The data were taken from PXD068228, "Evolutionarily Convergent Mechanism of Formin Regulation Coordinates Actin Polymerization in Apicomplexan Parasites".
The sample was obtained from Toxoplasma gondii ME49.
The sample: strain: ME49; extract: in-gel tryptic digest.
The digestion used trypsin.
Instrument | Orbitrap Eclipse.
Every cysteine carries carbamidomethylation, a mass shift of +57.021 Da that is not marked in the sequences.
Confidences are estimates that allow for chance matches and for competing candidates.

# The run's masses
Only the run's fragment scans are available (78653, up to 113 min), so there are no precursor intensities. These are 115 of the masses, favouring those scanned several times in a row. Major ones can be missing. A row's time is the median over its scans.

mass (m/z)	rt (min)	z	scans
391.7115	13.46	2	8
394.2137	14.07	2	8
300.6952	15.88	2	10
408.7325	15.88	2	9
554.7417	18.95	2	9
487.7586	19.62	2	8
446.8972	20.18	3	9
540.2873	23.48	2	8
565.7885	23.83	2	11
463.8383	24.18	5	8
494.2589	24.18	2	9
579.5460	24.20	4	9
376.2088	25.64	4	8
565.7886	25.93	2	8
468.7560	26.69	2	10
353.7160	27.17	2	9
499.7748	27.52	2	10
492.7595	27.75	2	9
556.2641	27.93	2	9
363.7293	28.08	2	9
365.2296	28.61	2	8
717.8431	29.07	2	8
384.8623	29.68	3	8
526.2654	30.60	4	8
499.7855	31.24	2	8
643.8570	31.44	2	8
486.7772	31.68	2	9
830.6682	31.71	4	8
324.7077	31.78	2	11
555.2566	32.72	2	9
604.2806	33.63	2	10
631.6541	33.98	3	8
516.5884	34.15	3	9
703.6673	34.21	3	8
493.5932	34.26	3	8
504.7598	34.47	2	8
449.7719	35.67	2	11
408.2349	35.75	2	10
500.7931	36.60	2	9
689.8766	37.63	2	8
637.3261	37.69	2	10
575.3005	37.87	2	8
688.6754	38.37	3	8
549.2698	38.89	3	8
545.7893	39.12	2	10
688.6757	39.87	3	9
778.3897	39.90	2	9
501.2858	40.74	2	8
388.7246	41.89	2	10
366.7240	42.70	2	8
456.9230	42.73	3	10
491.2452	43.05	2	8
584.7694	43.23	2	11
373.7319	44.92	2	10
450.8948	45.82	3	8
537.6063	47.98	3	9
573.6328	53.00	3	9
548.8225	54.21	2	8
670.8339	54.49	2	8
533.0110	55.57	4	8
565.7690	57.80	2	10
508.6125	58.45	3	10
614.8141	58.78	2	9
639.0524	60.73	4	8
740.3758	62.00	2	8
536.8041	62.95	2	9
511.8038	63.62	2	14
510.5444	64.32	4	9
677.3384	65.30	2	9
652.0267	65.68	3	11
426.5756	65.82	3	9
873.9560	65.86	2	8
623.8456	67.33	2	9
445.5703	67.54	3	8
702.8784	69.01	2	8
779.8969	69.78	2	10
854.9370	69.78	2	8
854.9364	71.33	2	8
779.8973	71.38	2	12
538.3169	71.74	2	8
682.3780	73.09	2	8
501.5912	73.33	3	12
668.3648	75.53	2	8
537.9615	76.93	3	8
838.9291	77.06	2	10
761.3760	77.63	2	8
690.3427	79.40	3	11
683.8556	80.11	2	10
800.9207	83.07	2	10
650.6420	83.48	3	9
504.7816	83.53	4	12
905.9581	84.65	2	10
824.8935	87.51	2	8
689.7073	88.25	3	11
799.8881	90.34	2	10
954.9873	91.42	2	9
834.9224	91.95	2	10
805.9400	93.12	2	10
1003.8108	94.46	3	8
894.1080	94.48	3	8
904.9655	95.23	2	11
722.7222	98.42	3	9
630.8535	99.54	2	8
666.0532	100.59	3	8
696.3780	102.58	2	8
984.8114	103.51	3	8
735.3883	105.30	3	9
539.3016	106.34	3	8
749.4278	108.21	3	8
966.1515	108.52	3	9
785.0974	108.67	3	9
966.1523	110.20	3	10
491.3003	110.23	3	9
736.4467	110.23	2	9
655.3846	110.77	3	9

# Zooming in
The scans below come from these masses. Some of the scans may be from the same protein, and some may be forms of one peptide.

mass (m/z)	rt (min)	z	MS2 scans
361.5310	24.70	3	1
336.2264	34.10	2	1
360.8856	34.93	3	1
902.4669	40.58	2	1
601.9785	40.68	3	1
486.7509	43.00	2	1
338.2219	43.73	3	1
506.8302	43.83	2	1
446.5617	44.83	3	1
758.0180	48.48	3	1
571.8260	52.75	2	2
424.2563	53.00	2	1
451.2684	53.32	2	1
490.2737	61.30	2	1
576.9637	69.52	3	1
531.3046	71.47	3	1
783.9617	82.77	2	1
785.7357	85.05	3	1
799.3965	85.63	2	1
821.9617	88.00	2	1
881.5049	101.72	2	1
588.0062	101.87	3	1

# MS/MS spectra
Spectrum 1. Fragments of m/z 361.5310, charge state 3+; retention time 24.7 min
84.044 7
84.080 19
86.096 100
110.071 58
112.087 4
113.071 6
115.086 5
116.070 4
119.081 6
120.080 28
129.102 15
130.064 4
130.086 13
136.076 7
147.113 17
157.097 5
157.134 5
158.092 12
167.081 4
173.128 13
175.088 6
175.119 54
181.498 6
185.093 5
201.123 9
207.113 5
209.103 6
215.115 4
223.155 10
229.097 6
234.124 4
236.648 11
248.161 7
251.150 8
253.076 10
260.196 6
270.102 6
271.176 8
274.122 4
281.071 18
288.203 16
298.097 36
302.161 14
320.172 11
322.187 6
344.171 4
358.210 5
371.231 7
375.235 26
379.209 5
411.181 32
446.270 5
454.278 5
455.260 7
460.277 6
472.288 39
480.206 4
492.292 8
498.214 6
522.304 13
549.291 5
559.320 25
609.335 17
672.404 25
Ranked matches:
  LCHLSPSIR	secure, 99%
Source protein: GCN1, putative (TGME49_231480, S8GK91)
Peak labels: [(86.096, "imm. L/I"), (110.071, "imm. H"), (112.087, "imm. R-NH3"), (157.097, "int(SP-CO)"), (158.092, "y1-NH3"), (167.081, "int(SP-H2O)"), (173.128, "int(LS-CO)"), (175.119, "y1"), (185.093, "int(SP)"), (201.123, "int(LS)"), (223.155, "int(HL-CO)"), (236.648, "y4^2"), (251.150, "int(HL)"), (270.102, "int(CH-CO)"), (271.176, "y2-NH3"), (274.122, "b2"), (288.203, "y2"), (298.097, "int(CH)"), (358.210, "y3-NH3"), (375.235, "y3"), (411.181, "b3"), (454.278, "y4-H2O"), (455.260, "y4-NH3"), (472.288, "y4"), (498.214, "int(CHLS)"), (559.320, "y5"), (672.404, "y6")]

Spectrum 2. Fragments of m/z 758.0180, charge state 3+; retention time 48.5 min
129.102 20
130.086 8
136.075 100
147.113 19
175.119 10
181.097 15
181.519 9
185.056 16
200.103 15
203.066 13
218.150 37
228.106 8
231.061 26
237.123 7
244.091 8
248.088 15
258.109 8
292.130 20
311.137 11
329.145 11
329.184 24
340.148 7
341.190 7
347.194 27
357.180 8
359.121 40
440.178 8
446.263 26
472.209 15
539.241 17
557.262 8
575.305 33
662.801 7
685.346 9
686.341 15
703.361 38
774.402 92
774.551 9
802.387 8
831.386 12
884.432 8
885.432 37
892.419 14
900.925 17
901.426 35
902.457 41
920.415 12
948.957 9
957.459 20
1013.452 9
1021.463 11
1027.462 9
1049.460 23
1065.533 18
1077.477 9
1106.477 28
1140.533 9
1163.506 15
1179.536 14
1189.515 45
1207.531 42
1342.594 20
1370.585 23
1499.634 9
Ranked matches:
  DDQLYREEGTYQAQEVEAK	secure, 99%
Source protein: GCN1, putative (TGME49_231480, S8GK91)
Peak labels: [(129.102, "y1-H2O"), (130.086, "y1-NH3"), (136.075, "imm. Y"), (147.113, "y1"), (200.103, "int(QA)"), (203.066, "a2"), (218.150, "y2"), (231.061, "b2"), (258.109, "int(QE)"), (292.130, "int(YQ)"), (311.137, "int(AQE-H2O)"), (329.145, "int(AQE)"), (329.184, "y3-H2O"), (347.194, "y3"), (357.180, "int(DQL)"), (359.121, "b3"), (446.263, "y4"), (472.209, "b4"), (575.305, "y5"), (685.346, "y6-H2O"), (686.341, "y6-NH3"), (703.361, "y6"), (774.402, "y7"), (885.432, "y8-NH3"), (892.419, "y15-NH3^2"), (900.925, "y15^2"), (901.426, "y15^2 isotope"), (902.457, "y8"), (920.415, "b7"), (948.957, "y16-NH3^2"), (957.459, "y16^2"), (1021.463, "a8"), (1049.460, "b8"), (1065.533, "y9"), (1106.477, "b9"), (1179.536, "a10"), (1189.515, "b10-H2O"), (1207.531, "b10"), (1342.594, "a11"), (1370.585, "b11")]

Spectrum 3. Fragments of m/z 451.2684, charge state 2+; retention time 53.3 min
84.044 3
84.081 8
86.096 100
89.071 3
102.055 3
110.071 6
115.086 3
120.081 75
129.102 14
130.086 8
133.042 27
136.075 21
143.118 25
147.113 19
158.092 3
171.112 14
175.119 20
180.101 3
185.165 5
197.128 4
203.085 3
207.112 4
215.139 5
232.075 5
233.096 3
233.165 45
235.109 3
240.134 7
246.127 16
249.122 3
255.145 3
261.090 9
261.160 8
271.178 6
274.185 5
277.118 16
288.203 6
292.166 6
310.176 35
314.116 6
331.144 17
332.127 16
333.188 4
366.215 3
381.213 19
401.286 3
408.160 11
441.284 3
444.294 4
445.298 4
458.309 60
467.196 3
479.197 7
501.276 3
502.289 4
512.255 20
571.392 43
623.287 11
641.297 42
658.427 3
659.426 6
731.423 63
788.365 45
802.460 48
Ranked matches:
  VACLGILR	secure, 99%
Source protein: GCN1, putative (TGME49_231480, S8GK91)
Peak labels: [(86.096, "imm. L/I"), (133.042, "imm. C(cam)"), (143.118, "a2"), (158.092, "y1-NH3"), (171.112, "b2"), (175.119, "y1"), (232.075, "int(AC)"), (271.178, "y2-NH3"), (288.203, "y2"), (331.144, "b3"), (366.215, "y6^2"), (401.286, "y3"), (441.284, "y4-NH3"), (458.309, "y4"), (571.392, "y5"), (731.423, "y6"), (802.460, "y7")]

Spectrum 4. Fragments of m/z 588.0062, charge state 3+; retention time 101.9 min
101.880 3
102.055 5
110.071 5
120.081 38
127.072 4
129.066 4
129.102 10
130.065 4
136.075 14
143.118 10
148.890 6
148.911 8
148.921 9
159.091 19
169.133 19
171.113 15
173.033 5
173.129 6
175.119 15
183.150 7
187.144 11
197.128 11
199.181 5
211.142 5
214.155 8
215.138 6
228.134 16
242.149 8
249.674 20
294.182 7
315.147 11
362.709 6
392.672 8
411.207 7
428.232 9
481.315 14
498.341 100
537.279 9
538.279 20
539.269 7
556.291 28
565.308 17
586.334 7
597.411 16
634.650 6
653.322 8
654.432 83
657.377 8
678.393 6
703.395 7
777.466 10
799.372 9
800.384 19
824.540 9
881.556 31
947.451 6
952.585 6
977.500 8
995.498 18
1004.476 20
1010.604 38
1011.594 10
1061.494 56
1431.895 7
Ranked matches:
  QLWQPVEGGLGVPLLR	secure, 99%
Source protein: GCN1, putative (TGME49_231480, S8GK91)
Peak labels: [(102.055, "imm. E"), (143.118, "int(GL-CO)"), (159.091, "imm. W"), (169.133, "int(PV-CO)"), (171.113, "int(GL)"), (175.119, "y1"), (197.128, "int(PV)"), (214.155, "a2"), (228.134, "int(GGL)"), (242.149, "b2"), (249.674, "y4^2"), (315.147, "int(WQ)"), (411.207, "b3-NH3"), (428.232, "b3"), (481.315, "y4-NH3"), (498.341, "y4"), (538.279, "b4-H2O"), (539.269, "b4-NH3"), (556.291, "b4"), (597.411, "y5"), (654.432, "y6"), (824.540, "y8"), (881.556, "y9"), (977.500, "b9-H2O"), (995.498, "b9"), (1010.604, "y10")]

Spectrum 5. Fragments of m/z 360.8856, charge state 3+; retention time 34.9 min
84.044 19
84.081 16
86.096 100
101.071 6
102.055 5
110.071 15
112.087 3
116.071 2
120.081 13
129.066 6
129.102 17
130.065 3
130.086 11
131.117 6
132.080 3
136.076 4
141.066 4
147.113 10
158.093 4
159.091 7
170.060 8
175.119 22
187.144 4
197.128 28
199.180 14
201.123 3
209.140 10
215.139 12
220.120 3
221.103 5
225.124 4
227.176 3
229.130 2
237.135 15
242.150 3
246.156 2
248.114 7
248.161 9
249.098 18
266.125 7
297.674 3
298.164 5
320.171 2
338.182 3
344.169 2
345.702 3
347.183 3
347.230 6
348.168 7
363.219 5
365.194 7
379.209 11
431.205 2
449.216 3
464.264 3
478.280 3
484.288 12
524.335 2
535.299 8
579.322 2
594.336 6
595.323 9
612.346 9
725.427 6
Ranked matches:
  ELLLQHVTK	secure, 99%
Source protein: GCN1, putative (TGME49_231480, S8GK91)
Peak labels: [(84.044, "imm. E-H2O"), (84.081, "imm. K-NH3"), (86.096, "imm. L/I"), (101.071, "imm. Q"), (102.055, "a1"), (110.071, "imm. H"), (116.071, "y2-NH3^2"), (129.102, "y1-H2O"), (130.086, "y1-NH3"), (147.113, "y1"), (199.180, "int(LL-CO)"), (201.123, "int(VT)"), (209.140, "int(HV-CO)"), (215.139, "a2"), (225.124, "b2-H2O"), (227.176, "int(LL)"), (237.135, "int(HV)"), (242.150, "int(LQ)"), (248.161, "y2"), (266.125, "int(QH)"), (297.674, "y5-H2O^2"), (298.164, "y5-NH3^2"), (320.171, "int(HVT-H2O)"), (338.182, "int(HVT)"), (347.230, "y3"), (363.219, "y6^2"), (365.194, "int(QHV)"), (379.209, "int(LQH)"), (478.280, "int(LQHV)"), (484.288, "y4"), (594.336, "y5-H2O"), (595.323, "y5-NH3"), (612.346, "y5"), (725.427, "y6")]

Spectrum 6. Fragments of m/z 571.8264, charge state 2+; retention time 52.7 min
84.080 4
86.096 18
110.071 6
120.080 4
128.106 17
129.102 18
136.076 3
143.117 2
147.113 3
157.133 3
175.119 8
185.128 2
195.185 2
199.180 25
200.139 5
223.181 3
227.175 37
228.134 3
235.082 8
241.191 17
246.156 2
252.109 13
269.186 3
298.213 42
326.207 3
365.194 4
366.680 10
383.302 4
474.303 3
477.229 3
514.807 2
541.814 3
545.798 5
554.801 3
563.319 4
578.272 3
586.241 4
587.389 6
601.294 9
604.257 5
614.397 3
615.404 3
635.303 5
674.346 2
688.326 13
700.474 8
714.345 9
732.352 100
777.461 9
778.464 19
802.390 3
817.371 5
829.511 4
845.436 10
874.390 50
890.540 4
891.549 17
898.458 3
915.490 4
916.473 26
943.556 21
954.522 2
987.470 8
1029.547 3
Ranked matches:
  LLALPGTGGSEK	secure, 99%
Source protein: GCN1, putative (TGME49_231480, S8GK91)
Peak labels: [(84.080, "imm. K-NH3"), (86.096, "imm. L/I"), (129.102, "y1-H2O"), (147.113, "y1"), (157.133, "int(LA-CO)"), (185.128, "int(LA)"), (199.180, "a2"), (227.175, "b2"), (298.213, "b3"), (366.680, "y8^2"), (477.229, "y5"), (578.272, "y6"), (635.303, "y7"), (714.345, "y8-H2O"), (732.352, "y8"), (845.436, "y9"), (898.458, "y10-H2O"), (916.473, "y10")]

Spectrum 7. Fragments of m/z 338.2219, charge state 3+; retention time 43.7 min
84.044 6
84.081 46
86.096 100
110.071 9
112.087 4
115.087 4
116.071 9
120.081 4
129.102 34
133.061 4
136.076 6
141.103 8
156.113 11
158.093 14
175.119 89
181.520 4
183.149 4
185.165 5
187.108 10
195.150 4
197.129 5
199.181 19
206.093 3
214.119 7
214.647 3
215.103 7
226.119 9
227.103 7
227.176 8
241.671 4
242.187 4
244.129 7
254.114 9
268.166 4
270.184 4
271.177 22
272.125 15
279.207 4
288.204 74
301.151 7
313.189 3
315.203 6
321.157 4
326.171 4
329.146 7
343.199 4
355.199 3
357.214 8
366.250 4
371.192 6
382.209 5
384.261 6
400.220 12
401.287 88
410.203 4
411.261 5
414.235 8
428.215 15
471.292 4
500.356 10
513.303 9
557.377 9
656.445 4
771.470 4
Ranked matches:
  LKDVGVLLR	secure, 98%
Source protein: GCN1, putative (TGME49_231480, S8GK91)
Peak labels: [(84.081, "imm. K-NH3"), (86.096, "imm. L/I"), (112.087, "imm. R-NH3"), (158.093, "y1-NH3"), (175.119, "y1"), (187.108, "int(DV-CO)"), (199.181, "int(LL-CO)"), (215.103, "int(DV)"), (227.176, "int(LL)"), (242.187, "b2"), (244.129, "int(KD)"), (270.184, "int(GVL)"), (271.177, "y2-NH3"), (272.125, "int(DVG)"), (288.204, "y2"), (343.199, "int(KDV)"), (357.214, "b3"), (371.192, "int(DVGV)"), (384.261, "y3-NH3"), (400.220, "int(KDVG)"), (401.287, "y3"), (411.261, "b8-NH3^2"), (500.356, "y4"), (513.303, "b5"), (557.377, "y5"), (656.445, "y6"), (771.470, "y7")]

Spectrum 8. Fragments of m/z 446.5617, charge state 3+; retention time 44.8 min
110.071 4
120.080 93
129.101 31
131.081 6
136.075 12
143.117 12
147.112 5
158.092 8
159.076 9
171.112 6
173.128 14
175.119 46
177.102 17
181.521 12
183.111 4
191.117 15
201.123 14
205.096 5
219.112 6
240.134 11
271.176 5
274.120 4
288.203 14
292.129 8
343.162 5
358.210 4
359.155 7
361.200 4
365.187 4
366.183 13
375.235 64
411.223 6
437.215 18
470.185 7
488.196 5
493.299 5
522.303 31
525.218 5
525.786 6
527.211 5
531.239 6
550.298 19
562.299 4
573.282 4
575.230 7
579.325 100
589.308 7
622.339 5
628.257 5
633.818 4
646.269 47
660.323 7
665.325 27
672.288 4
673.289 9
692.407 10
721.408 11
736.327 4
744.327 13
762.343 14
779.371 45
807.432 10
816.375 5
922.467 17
Ranked matches:
  ASEKDDIGFSLR	secure, 99%
Source protein: GCN1, putative (TGME49_231480, S8GK91)
Peak labels: [(120.080, "imm. F"), (131.081, "a2"), (143.117, "int(IG-CO)"), (158.092, "y1-NH3"), (159.076, "b2"), (171.112, "int(IG)"), (173.128, "int(SL-CO)"), (175.119, "y1"), (177.102, "int(GF-CO)"), (183.111, "int(SL-H2O)"), (201.123, "int(SL)"), (205.096, "int(GF)"), (271.176, "y2-NH3"), (274.120, "int(GFS-H2O)"), (288.203, "y2"), (292.129, "int(GFS)"), (358.210, "y3-NH3"), (359.155, "int(KDD)"), (375.235, "y3"), (488.196, "int(EKDD)"), (522.303, "y4"), (525.786, "y9^2"), (531.239, "b5"), (562.299, "y5-NH3"), (573.282, "b11-H2O^2"), (579.325, "y5"), (628.257, "b6-H2O"), (633.818, "y11^2"), (646.269, "b6"), (692.407, "y6"), (807.432, "y7"), (816.375, "b8"), (922.467, "y8")]

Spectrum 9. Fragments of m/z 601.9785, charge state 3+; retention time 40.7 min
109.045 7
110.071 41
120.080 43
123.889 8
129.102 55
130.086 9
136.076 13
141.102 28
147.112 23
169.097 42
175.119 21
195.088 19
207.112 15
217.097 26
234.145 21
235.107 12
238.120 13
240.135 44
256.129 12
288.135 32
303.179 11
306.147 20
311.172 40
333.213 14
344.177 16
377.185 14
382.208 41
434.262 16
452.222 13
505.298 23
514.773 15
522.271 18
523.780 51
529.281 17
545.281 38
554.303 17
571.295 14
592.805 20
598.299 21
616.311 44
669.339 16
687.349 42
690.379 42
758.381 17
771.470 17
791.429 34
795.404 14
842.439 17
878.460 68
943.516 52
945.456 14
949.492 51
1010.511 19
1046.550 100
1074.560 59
Ranked matches:
  FSAAPAAAAPASTGQATVSK	secure, 99%
Source protein: GCN1, putative (TGME49_231480, S8GK91)
Peak labels: [(120.080, "imm. F"), (129.102, "y1-H2O"), (130.086, "y1-NH3"), (141.102, "int(AP-CO)"), (147.112, "y1"), (169.097, "int(AP)"), (207.112, "a2"), (217.097, "b2-H2O"), (234.145, "y2"), (235.107, "b2"), (238.120, "int(PAS-H2O)"), (240.135, "int(AAP)"), (256.129, "int(PAS)"), (288.135, "b3-H2O"), (306.147, "b3"), (311.172, "int(AAPA)"), (333.213, "y3"), (377.185, "b4"), (382.208, "int(PAAAA)"), (434.262, "y4"), (505.298, "y5"), (514.773, "y11-H2O^2"), (523.780, "y11^2"), (545.281, "b6"), (598.299, "b7-H2O"), (616.311, "b7"), (669.339, "b8-H2O"), (687.349, "b8"), (690.379, "y7"), (758.381, "b9"), (791.429, "y8"), (878.460, "y9"), (949.492, "y10"), (1046.550, "y11")]

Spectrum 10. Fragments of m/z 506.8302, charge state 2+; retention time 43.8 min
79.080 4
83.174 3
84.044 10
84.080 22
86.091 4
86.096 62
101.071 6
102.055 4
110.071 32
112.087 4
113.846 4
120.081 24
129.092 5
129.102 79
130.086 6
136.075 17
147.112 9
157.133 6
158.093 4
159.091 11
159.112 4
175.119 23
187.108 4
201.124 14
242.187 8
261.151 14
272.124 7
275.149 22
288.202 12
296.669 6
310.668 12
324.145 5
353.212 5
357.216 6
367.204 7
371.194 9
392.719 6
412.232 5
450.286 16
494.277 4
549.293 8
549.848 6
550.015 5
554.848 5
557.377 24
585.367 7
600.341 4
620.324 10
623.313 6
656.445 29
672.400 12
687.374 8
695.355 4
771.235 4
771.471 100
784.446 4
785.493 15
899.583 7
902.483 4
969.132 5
The same neutral mass as scan 7, in a different charge state and at about the same time. Shared peaks include scan 7's b2, b3, y1, y2, y5, y6 and y7.
Ranked matches:
  LKDVGVLLR	secure, 99%
Source protein: GCN1, putative (TGME49_231480, S8GK91)
Peak labels: [(84.080, "imm. K-NH3"), (86.096, "imm. L/I"), (112.087, "imm. R-NH3"), (158.093, "y1-NH3"), (175.119, "y1"), (242.187, "b2"), (272.124, "int(DVG)"), (288.202, "y2"), (357.216, "b3"), (371.194, "int(DVGV)"), (450.286, "y8^2"), (557.377, "y5"), (656.445, "y6"), (771.471, "y7")]

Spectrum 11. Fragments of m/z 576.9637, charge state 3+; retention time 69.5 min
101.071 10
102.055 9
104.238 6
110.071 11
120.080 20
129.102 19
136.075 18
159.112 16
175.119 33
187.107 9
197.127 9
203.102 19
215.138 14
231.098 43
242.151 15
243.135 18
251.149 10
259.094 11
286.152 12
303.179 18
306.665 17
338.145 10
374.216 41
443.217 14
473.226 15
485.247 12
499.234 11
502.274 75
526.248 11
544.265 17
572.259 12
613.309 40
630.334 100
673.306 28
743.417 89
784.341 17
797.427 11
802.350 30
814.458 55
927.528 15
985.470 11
Ranked matches:
  TELEAEELALQQAQR	secure, 99%
Source protein: GCN1, putative (TGME49_231480, S8GK91)
Peak labels: [(101.071, "imm. Q"), (102.055, "imm. E"), (175.119, "y1"), (203.102, "a2"), (215.138, "int(EL-CO)"), (231.098, "b2"), (242.151, "int(LQ)"), (243.135, "int(EL)"), (259.094, "int(EE)"), (286.152, "y2-NH3"), (303.179, "y2"), (374.216, "y3"), (443.217, "int(ELEA)"), (473.226, "b4"), (485.247, "y4-NH3"), (502.274, "y4"), (526.248, "b5-H2O"), (544.265, "b5"), (613.309, "y5-NH3"), (630.334, "y5"), (673.306, "b6"), (743.417, "y6"), (784.341, "b7-H2O"), (797.427, "y7-NH3"), (802.350, "b7"), (814.458, "y7")]

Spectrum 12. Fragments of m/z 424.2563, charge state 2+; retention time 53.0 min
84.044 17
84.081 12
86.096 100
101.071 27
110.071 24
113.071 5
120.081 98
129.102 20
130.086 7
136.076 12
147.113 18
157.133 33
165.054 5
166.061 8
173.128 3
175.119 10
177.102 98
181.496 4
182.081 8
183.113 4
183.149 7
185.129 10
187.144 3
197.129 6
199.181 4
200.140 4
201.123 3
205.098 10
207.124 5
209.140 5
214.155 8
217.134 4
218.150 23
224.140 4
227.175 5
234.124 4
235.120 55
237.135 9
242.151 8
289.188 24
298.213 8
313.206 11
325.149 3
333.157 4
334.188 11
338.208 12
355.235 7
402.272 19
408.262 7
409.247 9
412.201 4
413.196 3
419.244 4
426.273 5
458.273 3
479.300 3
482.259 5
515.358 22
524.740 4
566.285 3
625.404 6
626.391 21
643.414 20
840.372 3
Ranked matches:
  GFQLLAAK	secure, 99%
Source protein: GCN1, putative (TGME49_231480, S8GK91)
Peak labels: [(84.044, "imm. Q-NH3"), (84.081, "imm. K-NH3"), (86.096, "imm. L/I"), (101.071, "imm. Q"), (120.081, "imm. F"), (129.102, "y1-H2O"), (130.086, "y1-NH3"), (147.113, "y1"), (157.133, "int(LA-CO)"), (177.102, "a2"), (185.129, "int(LA)"), (199.181, "int(LL-CO)"), (200.140, "y2-H2O"), (201.123, "y2-NH3"), (205.098, "b2"), (214.155, "int(QL-CO)"), (218.150, "y2"), (227.175, "int(LL)"), (242.151, "int(QL)"), (289.188, "y3"), (298.213, "int(LLA)"), (333.157, "b3"), (355.235, "int(QLL)"), (402.272, "y4"), (426.273, "int(QLLA)"), (515.358, "y5"), (626.391, "y6-NH3"), (643.414, "y6")]

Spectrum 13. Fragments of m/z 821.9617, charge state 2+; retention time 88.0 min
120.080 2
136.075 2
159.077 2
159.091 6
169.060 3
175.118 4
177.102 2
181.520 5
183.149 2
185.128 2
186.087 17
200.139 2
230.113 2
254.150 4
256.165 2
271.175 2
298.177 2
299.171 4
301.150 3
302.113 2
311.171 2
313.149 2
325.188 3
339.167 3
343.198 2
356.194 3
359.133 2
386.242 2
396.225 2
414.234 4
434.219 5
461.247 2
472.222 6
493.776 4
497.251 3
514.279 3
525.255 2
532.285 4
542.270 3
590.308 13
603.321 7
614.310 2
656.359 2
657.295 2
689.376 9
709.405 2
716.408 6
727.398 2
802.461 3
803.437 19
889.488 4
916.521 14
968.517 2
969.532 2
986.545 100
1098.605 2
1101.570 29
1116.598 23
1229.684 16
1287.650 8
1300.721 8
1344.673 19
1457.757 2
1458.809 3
Ranked matches:
  LASAALEALSIAAASQR	secure, 99%
Source protein: GCN1, putative (TGME49_231480, S8GK91)
Peak labels: [(175.118, "y1"), (185.128, "b2"), (230.113, "int(ASA)"), (254.150, "b3-H2O"), (256.165, "int(AAL)"), (301.150, "int(ASAA)"), (325.188, "b4-H2O"), (343.198, "b4"), (386.242, "a5"), (396.225, "b5-H2O"), (414.234, "b5"), (461.247, "y4"), (514.279, "y5-H2O"), (532.285, "y5"), (603.321, "y6"), (656.359, "b7"), (716.408, "y7"), (727.398, "b8"), (803.437, "y8"), (916.521, "y9"), (1116.598, "y11"), (1229.684, "y12"), (1300.721, "y13")]
Likely interfering peptide: ANLGWDPSLVGVGMAR, charge 2, m/z 821.92; its peaks: b2 186.087, b3 299.171, b4 356.194, y4 434.219, b5 542.270, y6 590.308, b6 657.295, y7 689.376, y8 802.461, y9 889.488, y10 986.545, y11 1101.570, y12 1287.650, y13 1344.673, y14 1457.757

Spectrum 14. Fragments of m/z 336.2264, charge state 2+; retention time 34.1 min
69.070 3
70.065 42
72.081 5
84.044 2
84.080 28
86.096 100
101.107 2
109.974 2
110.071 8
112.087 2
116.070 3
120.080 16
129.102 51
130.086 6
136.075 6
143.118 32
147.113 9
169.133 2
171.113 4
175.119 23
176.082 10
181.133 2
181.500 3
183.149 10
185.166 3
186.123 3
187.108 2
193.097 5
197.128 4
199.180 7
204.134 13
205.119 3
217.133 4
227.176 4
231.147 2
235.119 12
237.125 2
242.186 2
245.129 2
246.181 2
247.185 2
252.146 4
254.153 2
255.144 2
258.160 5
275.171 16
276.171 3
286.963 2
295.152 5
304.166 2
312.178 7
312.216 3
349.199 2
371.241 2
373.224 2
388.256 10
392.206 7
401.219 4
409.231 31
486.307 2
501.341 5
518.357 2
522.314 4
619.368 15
Ranked matches:
  GLLLAGK	secure, 98%
Source protein: GCN1, putative (TGME49_231480, S8GK91)
Peak labels: [(84.080, "imm. K-NH3"), (86.096, "imm. L/I"), (101.107, "imm. K"), (129.102, "y1-H2O"), (130.086, "y1-NH3"), (143.118, "a2"), (147.113, "y1"), (171.113, "b2"), (186.123, "y2-H2O"), (187.108, "y2-NH3"), (204.134, "y2"), (275.171, "y3"), (388.256, "y4"), (501.341, "y5")]

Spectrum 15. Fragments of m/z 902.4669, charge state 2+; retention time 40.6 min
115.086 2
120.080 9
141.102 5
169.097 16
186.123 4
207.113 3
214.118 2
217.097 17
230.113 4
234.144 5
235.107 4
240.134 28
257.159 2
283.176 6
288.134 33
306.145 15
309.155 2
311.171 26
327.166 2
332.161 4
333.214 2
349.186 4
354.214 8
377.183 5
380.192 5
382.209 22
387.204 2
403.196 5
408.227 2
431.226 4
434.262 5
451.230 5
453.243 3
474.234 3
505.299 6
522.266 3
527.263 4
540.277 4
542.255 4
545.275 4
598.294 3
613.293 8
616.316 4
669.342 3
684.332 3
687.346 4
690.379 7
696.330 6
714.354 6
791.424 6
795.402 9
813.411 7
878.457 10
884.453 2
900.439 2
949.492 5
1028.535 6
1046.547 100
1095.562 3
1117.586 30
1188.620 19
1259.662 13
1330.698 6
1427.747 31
Same neutral mass as scan 9, in a different charge state and at about the same time. The peaks in common include scan 9's y3, y4, y5, y7, y8, y9, y10 and y11.
Ranked matches:
  FSAAPAAAAPASTGQATVSK	secure, 99%
Source protein: GCN1, putative (TGME49_231480, S8GK91)
Peak labels: [(120.080, "imm. F"), (141.102, "int(AP-CO)"), (169.097, "int(AP)"), (207.113, "a2"), (214.118, "int(AAA)"), (217.097, "b2-H2O"), (230.113, "int(SAA)"), (234.144, "y2"), (235.107, "b2"), (240.134, "int(AAP)"), (288.134, "b3-H2O"), (306.145, "b3"), (311.171, "int(AAPA)"), (327.166, "int(SAAP)"), (333.214, "y3"), (349.186, "a4"), (377.183, "b4"), (382.209, "int(PAAAA)"), (434.262, "y4"), (474.234, "b5"), (505.299, "y5"), (527.263, "b6-H2O"), (542.255, "int(PASTGQ)"), (545.275, "b6"), (598.294, "b7-H2O"), (616.316, "b7"), (669.342, "b8-H2O"), (687.346, "b8"), (690.379, "y7"), (791.424, "y8"), (878.457, "y9"), (949.492, "y10"), (1028.535, "y11-H2O"), (1046.547, "y11"), (1117.586, "y12"), (1188.620, "y13"), (1259.662, "y14"), (1330.698, "y15"), (1427.747, "y16")]

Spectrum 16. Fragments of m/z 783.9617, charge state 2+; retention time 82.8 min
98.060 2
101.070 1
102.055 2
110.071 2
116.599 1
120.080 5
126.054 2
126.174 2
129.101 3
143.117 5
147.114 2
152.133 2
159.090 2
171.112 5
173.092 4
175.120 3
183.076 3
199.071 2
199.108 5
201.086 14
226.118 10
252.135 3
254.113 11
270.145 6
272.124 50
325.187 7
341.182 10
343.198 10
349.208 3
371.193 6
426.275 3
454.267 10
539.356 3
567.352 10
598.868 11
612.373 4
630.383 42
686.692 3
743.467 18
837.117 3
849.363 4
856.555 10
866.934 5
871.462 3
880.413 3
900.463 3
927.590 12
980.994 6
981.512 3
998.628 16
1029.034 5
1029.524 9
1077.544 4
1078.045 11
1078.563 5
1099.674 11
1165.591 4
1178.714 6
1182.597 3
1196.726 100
Ranked matches:
  EAAVPTAAILPLATTK	secure, 99%
Source protein: GCN1, putative (TGME49_231480, S8GK91)
Peak labels: [(102.055, "a1"), (129.101, "y1-H2O"), (143.117, "int(AV-CO)"), (147.114, "y1"), (171.112, "int(AV)"), (173.092, "a2"), (183.076, "b2-H2O"), (199.108, "int(PT)"), (201.086, "b2"), (252.135, "int(PTA-H2O)"), (254.113, "b3-H2O"), (270.145, "int(PTA)"), (272.124, "b3"), (341.182, "int(PTAA)"), (343.198, "a4"), (349.208, "y3"), (371.193, "b4"), (454.267, "int(PTAAI)"), (567.352, "int(PTAAIL)"), (598.868, "y12^2"), (612.373, "y6-H2O"), (630.383, "y6"), (743.467, "y7"), (856.555, "y8"), (927.590, "y9"), (998.628, "y10"), (1099.674, "y11"), (1178.714, "y12-H2O"), (1196.726, "y12")]

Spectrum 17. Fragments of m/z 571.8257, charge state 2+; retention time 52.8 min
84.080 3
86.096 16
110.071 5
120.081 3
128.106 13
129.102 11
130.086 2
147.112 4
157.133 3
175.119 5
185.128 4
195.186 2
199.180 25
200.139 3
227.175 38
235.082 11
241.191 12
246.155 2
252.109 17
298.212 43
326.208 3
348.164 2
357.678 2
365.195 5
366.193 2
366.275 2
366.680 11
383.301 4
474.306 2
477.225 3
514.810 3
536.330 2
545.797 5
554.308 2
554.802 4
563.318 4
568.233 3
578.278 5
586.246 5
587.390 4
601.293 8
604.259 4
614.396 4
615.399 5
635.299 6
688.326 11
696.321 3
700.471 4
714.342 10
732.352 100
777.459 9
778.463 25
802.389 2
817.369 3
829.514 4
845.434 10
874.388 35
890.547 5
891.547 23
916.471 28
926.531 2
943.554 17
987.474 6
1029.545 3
The same precursor as scan 6 and at about the same time. Shared peaks include scan 6's y1, y5, y6, y7, y8, y8^2, y9 and y10.
Ranked matches:
  LLALPGTGGSEK	secure, 99%
Source protein: GCN1, putative (TGME49_231480, S8GK91)
Peak labels: [(84.080, "imm. K-NH3"), (86.096, "imm. L/I"), (129.102, "y1-H2O"), (130.086, "y1-NH3"), (147.112, "y1"), (157.133, "int(LA-CO)"), (185.128, "int(LA)"), (199.180, "a2"), (227.175, "b2"), (298.212, "b3"), (357.678, "y8-H2O^2"), (366.680, "y8^2"), (477.225, "y5"), (578.278, "y6"), (635.299, "y7"), (714.342, "y8-H2O"), (732.352, "y8"), (845.434, "y9"), (916.471, "y10")]

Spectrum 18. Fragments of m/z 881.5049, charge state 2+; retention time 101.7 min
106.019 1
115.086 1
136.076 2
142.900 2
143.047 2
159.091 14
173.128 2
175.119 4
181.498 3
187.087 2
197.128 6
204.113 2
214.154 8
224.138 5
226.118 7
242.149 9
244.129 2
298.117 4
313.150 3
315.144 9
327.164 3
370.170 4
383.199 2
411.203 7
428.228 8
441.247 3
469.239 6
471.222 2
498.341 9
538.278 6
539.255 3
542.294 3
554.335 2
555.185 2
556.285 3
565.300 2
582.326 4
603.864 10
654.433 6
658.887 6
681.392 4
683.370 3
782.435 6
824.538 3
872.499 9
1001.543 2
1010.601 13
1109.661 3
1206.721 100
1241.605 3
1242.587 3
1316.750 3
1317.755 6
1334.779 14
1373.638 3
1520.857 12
Same neutral mass as scan 4, in a different charge state and at about the same time. The peaks in common include that scan's b2, b3, b4, y1, y4, y6, y8 and y10.
Ranked matches:
  QLWQPVEGGLGVPLLR	secure, 99%
Source protein: GCN1, putative (TGME49_231480, S8GK91)
Peak labels: [(159.091, "imm. W"), (175.119, "y1"), (197.128, "int(PV)"), (214.154, "a2"), (224.138, "b2-H2O"), (226.118, "int(QP)"), (242.149, "b2"), (315.144, "int(WQ)"), (411.203, "b3-NH3"), (428.228, "b3"), (498.341, "y4"), (538.278, "b4-H2O"), (539.255, "b4-NH3"), (556.285, "b4"), (603.864, "y12^2"), (654.433, "y6"), (658.887, "y13-H2O^2"), (824.538, "y8"), (872.499, "precursor-H2O^2"), (1010.601, "y10"), (1109.661, "y11"), (1206.721, "y12"), (1316.750, "y13-H2O"), (1317.755, "y13-NH3"), (1334.779, "y13"), (1520.857, "y14")]

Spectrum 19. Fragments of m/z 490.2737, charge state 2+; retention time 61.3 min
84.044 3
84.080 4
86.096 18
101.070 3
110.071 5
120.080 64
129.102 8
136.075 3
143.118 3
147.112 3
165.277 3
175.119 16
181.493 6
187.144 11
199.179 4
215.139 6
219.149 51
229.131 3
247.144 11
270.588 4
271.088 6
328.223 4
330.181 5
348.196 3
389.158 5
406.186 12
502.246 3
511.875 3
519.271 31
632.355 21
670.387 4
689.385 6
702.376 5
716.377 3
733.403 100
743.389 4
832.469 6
Ranked matches:
  FVTLLCAR	secure, 99%
Source protein: GCN1, putative (TGME49_231480, S8GK91)
Peak labels: [(86.096, "imm. L/I"), (120.080, "imm. F"), (175.119, "y1"), (187.144, "int(TL-CO)"), (215.139, "int(TL)"), (219.149, "a2"), (229.131, "b2-H2O"), (247.144, "b2"), (328.223, "int(TLL)"), (330.181, "b3-H2O"), (348.196, "b3"), (389.158, "y3-NH3"), (406.186, "y3"), (502.246, "y4-NH3"), (519.271, "y4"), (632.355, "y5"), (716.377, "b6-H2O"), (733.403, "y6"), (832.469, "y7")]

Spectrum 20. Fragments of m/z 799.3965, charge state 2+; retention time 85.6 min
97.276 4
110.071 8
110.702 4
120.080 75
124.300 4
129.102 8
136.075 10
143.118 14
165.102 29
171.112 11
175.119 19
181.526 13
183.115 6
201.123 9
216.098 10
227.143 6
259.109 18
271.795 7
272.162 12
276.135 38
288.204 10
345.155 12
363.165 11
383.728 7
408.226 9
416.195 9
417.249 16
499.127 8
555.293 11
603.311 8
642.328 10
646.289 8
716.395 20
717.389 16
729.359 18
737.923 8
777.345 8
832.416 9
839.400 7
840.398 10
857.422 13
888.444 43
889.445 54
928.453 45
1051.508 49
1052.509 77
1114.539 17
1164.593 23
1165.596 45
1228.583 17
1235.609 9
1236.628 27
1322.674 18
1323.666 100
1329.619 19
Ranked matches:
  FQSALYGDLADELR	secure, 99%
Source protein: GCN1, putative (TGME49_231480, S8GK91)
Peak labels: [(120.080, "imm. F"), (136.075, "imm. Y"), (175.119, "y1"), (259.109, "b2-NH3"), (272.162, "int(SAL)"), (276.135, "b2"), (288.204, "y2"), (345.155, "b3-H2O"), (363.165, "b3"), (416.195, "b4-H2O"), (417.249, "y3"), (603.311, "y5"), (716.395, "y6"), (888.444, "y8"), (1051.508, "y9"), (1164.593, "y10")]

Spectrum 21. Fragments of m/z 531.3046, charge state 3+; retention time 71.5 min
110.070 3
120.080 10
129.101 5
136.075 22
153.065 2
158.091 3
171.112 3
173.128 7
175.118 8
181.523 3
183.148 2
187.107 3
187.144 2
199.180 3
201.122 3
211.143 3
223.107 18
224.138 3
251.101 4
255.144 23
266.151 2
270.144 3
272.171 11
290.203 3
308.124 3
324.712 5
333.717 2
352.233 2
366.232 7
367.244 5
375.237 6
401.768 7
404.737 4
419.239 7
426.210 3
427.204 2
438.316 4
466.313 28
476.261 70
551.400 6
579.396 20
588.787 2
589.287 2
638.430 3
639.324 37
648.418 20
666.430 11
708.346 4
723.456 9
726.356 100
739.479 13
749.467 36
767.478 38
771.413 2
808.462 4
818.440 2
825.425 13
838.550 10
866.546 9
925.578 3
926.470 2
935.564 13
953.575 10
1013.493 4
Ranked matches:
  RPLVLSTVSYGFPR	secure, 99%
Source protein: GCN1, putative (TGME49_231480, S8GK91)
Peak labels: [(120.080, "imm. F"), (136.075, "imm. Y"), (158.091, "y1-NH3"), (173.128, "int(LS-CO)"), (175.118, "y1"), (183.148, "int(PL-CO)"), (187.107, "int(VS)"), (201.122, "int(LS)"), (211.143, "int(PL)"), (223.107, "int(SY-CO)"), (251.101, "int(SY)"), (255.144, "y2-NH3"), (272.171, "y2"), (290.203, "b5^2"), (308.124, "int(SYG)"), (324.712, "b6-H2O^2"), (333.717, "b6^2"), (367.244, "b3"), (375.237, "b7-H2O^2"), (419.239, "y3"), (438.316, "a4"), (466.313, "b4"), (476.261, "y4"), (551.400, "a5"), (579.396, "b5"), (638.430, "a6"), (639.324, "y5"), (648.418, "b6-H2O"), (666.430, "b6"), (708.346, "y6-H2O"), (726.356, "y6"), (739.479, "a7"), (749.467, "b7-H2O"), (767.478, "b7"), (825.425, "y7"), (838.550, "a8"), (866.546, "b8"), (925.578, "a9"), (926.470, "y8"), (935.564, "b9-H2O"), (953.575, "b9"), (1013.493, "y9")]

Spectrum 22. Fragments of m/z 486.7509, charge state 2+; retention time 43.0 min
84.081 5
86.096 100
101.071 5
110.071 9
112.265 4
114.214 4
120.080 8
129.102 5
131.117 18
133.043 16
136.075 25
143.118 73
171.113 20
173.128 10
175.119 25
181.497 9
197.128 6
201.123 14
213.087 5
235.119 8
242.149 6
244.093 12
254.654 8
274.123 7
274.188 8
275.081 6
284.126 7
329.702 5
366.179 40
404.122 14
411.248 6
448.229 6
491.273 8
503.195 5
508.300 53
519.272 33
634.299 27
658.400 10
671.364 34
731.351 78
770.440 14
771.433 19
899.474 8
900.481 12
Ranked matches:
  GALPDALCR	secure, 99%
Source protein: GCN1, putative (TGME49_231480, S8GK91)
Peak labels: [(86.096, "imm. L/I"), (101.071, "a2"), (133.043, "imm. C(cam)"), (175.119, "y1"), (213.087, "int(PD)"), (242.149, "b3"), (274.123, "int(LC)"), (284.126, "int(PDA)"), (366.179, "y6^2"), (448.229, "y3"), (519.272, "y4"), (634.299, "y5"), (731.351, "y6")]
Likely interfering peptide: AVLCNEVYPHVR, charge 3, m/z 486.25; its peaks: b2 171.113, y2 274.188, y3 411.248, y4 508.300, y5 671.364, y7 899.474

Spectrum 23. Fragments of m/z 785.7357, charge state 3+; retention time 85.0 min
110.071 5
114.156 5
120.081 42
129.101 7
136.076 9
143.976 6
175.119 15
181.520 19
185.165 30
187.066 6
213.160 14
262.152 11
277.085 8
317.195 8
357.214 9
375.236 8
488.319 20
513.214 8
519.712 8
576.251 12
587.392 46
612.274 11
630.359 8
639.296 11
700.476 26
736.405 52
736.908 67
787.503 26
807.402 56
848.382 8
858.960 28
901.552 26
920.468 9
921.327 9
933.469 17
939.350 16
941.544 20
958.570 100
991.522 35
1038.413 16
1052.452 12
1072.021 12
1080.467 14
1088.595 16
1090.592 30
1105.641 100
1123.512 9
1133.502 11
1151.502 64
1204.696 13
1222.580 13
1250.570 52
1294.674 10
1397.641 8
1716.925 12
Ranked matches:
  VICEHPPCSAVFGNSLVLLSR	secure, 99%
Source protein: GCN1, putative (TGME49_231480, S8GK91)
Peak labels: [(110.071, "imm. H"), (120.081, "imm. F"), (175.119, "y1"), (185.165, "a2"), (213.160, "b2"), (262.152, "y2"), (375.236, "y3"), (488.319, "y4"), (513.214, "int(PPCSA)"), (576.251, "b10^2"), (587.392, "y5"), (639.296, "b5"), (700.476, "y6"), (787.503, "y7"), (858.960, "y16^2"), (901.552, "y8"), (941.544, "y9-NH3"), (958.570, "y9"), (1072.021, "y19^2"), (1080.467, "b9"), (1088.595, "y10-NH3"), (1105.641, "y10"), (1123.512, "a10"), (1133.502, "b10-H2O"), (1151.502, "b10"), (1204.696, "y11"), (1222.580, "a11"), (1250.570, "b11"), (1397.641, "b12"), (1716.925, "y16")]
Likely interfering peptide: M(+15.99)EGFVAIPFADTTR, charge 2, m/z 785.89; its peaks: b2 277.085, y7 807.402, y9 991.522, y10 1090.592, y12 1294.674

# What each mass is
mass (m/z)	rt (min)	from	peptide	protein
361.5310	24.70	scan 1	LCHLSPSIR	GCN1, putative (S8GK91)
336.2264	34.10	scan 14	GLLLAGK	GCN1, putative (S8GK91)
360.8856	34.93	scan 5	ELLLQHVTK	GCN1, putative (S8GK91)
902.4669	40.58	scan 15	FSAAPAAAAPASTGQATVSK	GCN1, putative (S8GK91)
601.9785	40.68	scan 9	FSAAPAAAAPASTGQATVSK	GCN1, putative (S8GK91)
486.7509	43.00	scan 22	GALPDALCR	GCN1, putative (S8GK91)
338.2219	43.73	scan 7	LKDVGVLLR	GCN1, putative (S8GK91)
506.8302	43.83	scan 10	LKDVGVLLR	GCN1, putative (S8GK91)
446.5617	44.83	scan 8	ASEKDDIGFSLR	GCN1, putative (S8GK91)
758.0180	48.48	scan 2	DDQLYREEGTYQAQEVEAK	GCN1, putative (S8GK91)
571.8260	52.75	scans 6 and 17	LLALPGTGGSEK	GCN1, putative (S8GK91)
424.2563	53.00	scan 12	GFQLLAAK	GCN1, putative (S8GK91)
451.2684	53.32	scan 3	VACLGILR	GCN1, putative (S8GK91)
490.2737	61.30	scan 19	FVTLLCAR	GCN1, putative (S8GK91)
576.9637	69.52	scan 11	TELEAEELALQQAQR	GCN1, putative (S8GK91)
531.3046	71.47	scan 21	RPLVLSTVSYGFPR	GCN1, putative (S8GK91)
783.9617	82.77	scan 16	EAAVPTAAILPLATTK	GCN1, putative (S8GK91)
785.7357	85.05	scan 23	VICEHPPCSAVFGNSLVLLSR	GCN1, putative (S8GK91)
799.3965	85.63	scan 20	FQSALYGDLADELR	GCN1, putative (S8GK91)
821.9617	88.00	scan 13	LASAALEALSIAAASQR	GCN1, putative (S8GK91)
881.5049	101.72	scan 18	QLWQPVEGGLGVPLLR	GCN1, putative (S8GK91)
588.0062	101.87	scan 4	QLWQPVEGGLGVPLLR	GCN1, putative (S8GK91)

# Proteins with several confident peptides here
- Scans 1, 2, 3, 4, 5, 6, 7, 8, 9, 10, 11, 12, 13, 14, 15, 16, 17, 18, 19, 20, 21, 22 and 23: 19 peptides of GCN1, putative (TGME49_231480, S8GK91). These scans cover residues 188-208, 237-252, 262-279, 580-591, 602-618, 621-644, 723-744, 882-901, 1083-1089, 1165-1183, 1190-1203, 1246-1260, 1365-1373, 1582-1590, 1595-1602 and 1657-1668 of its 3416 residues.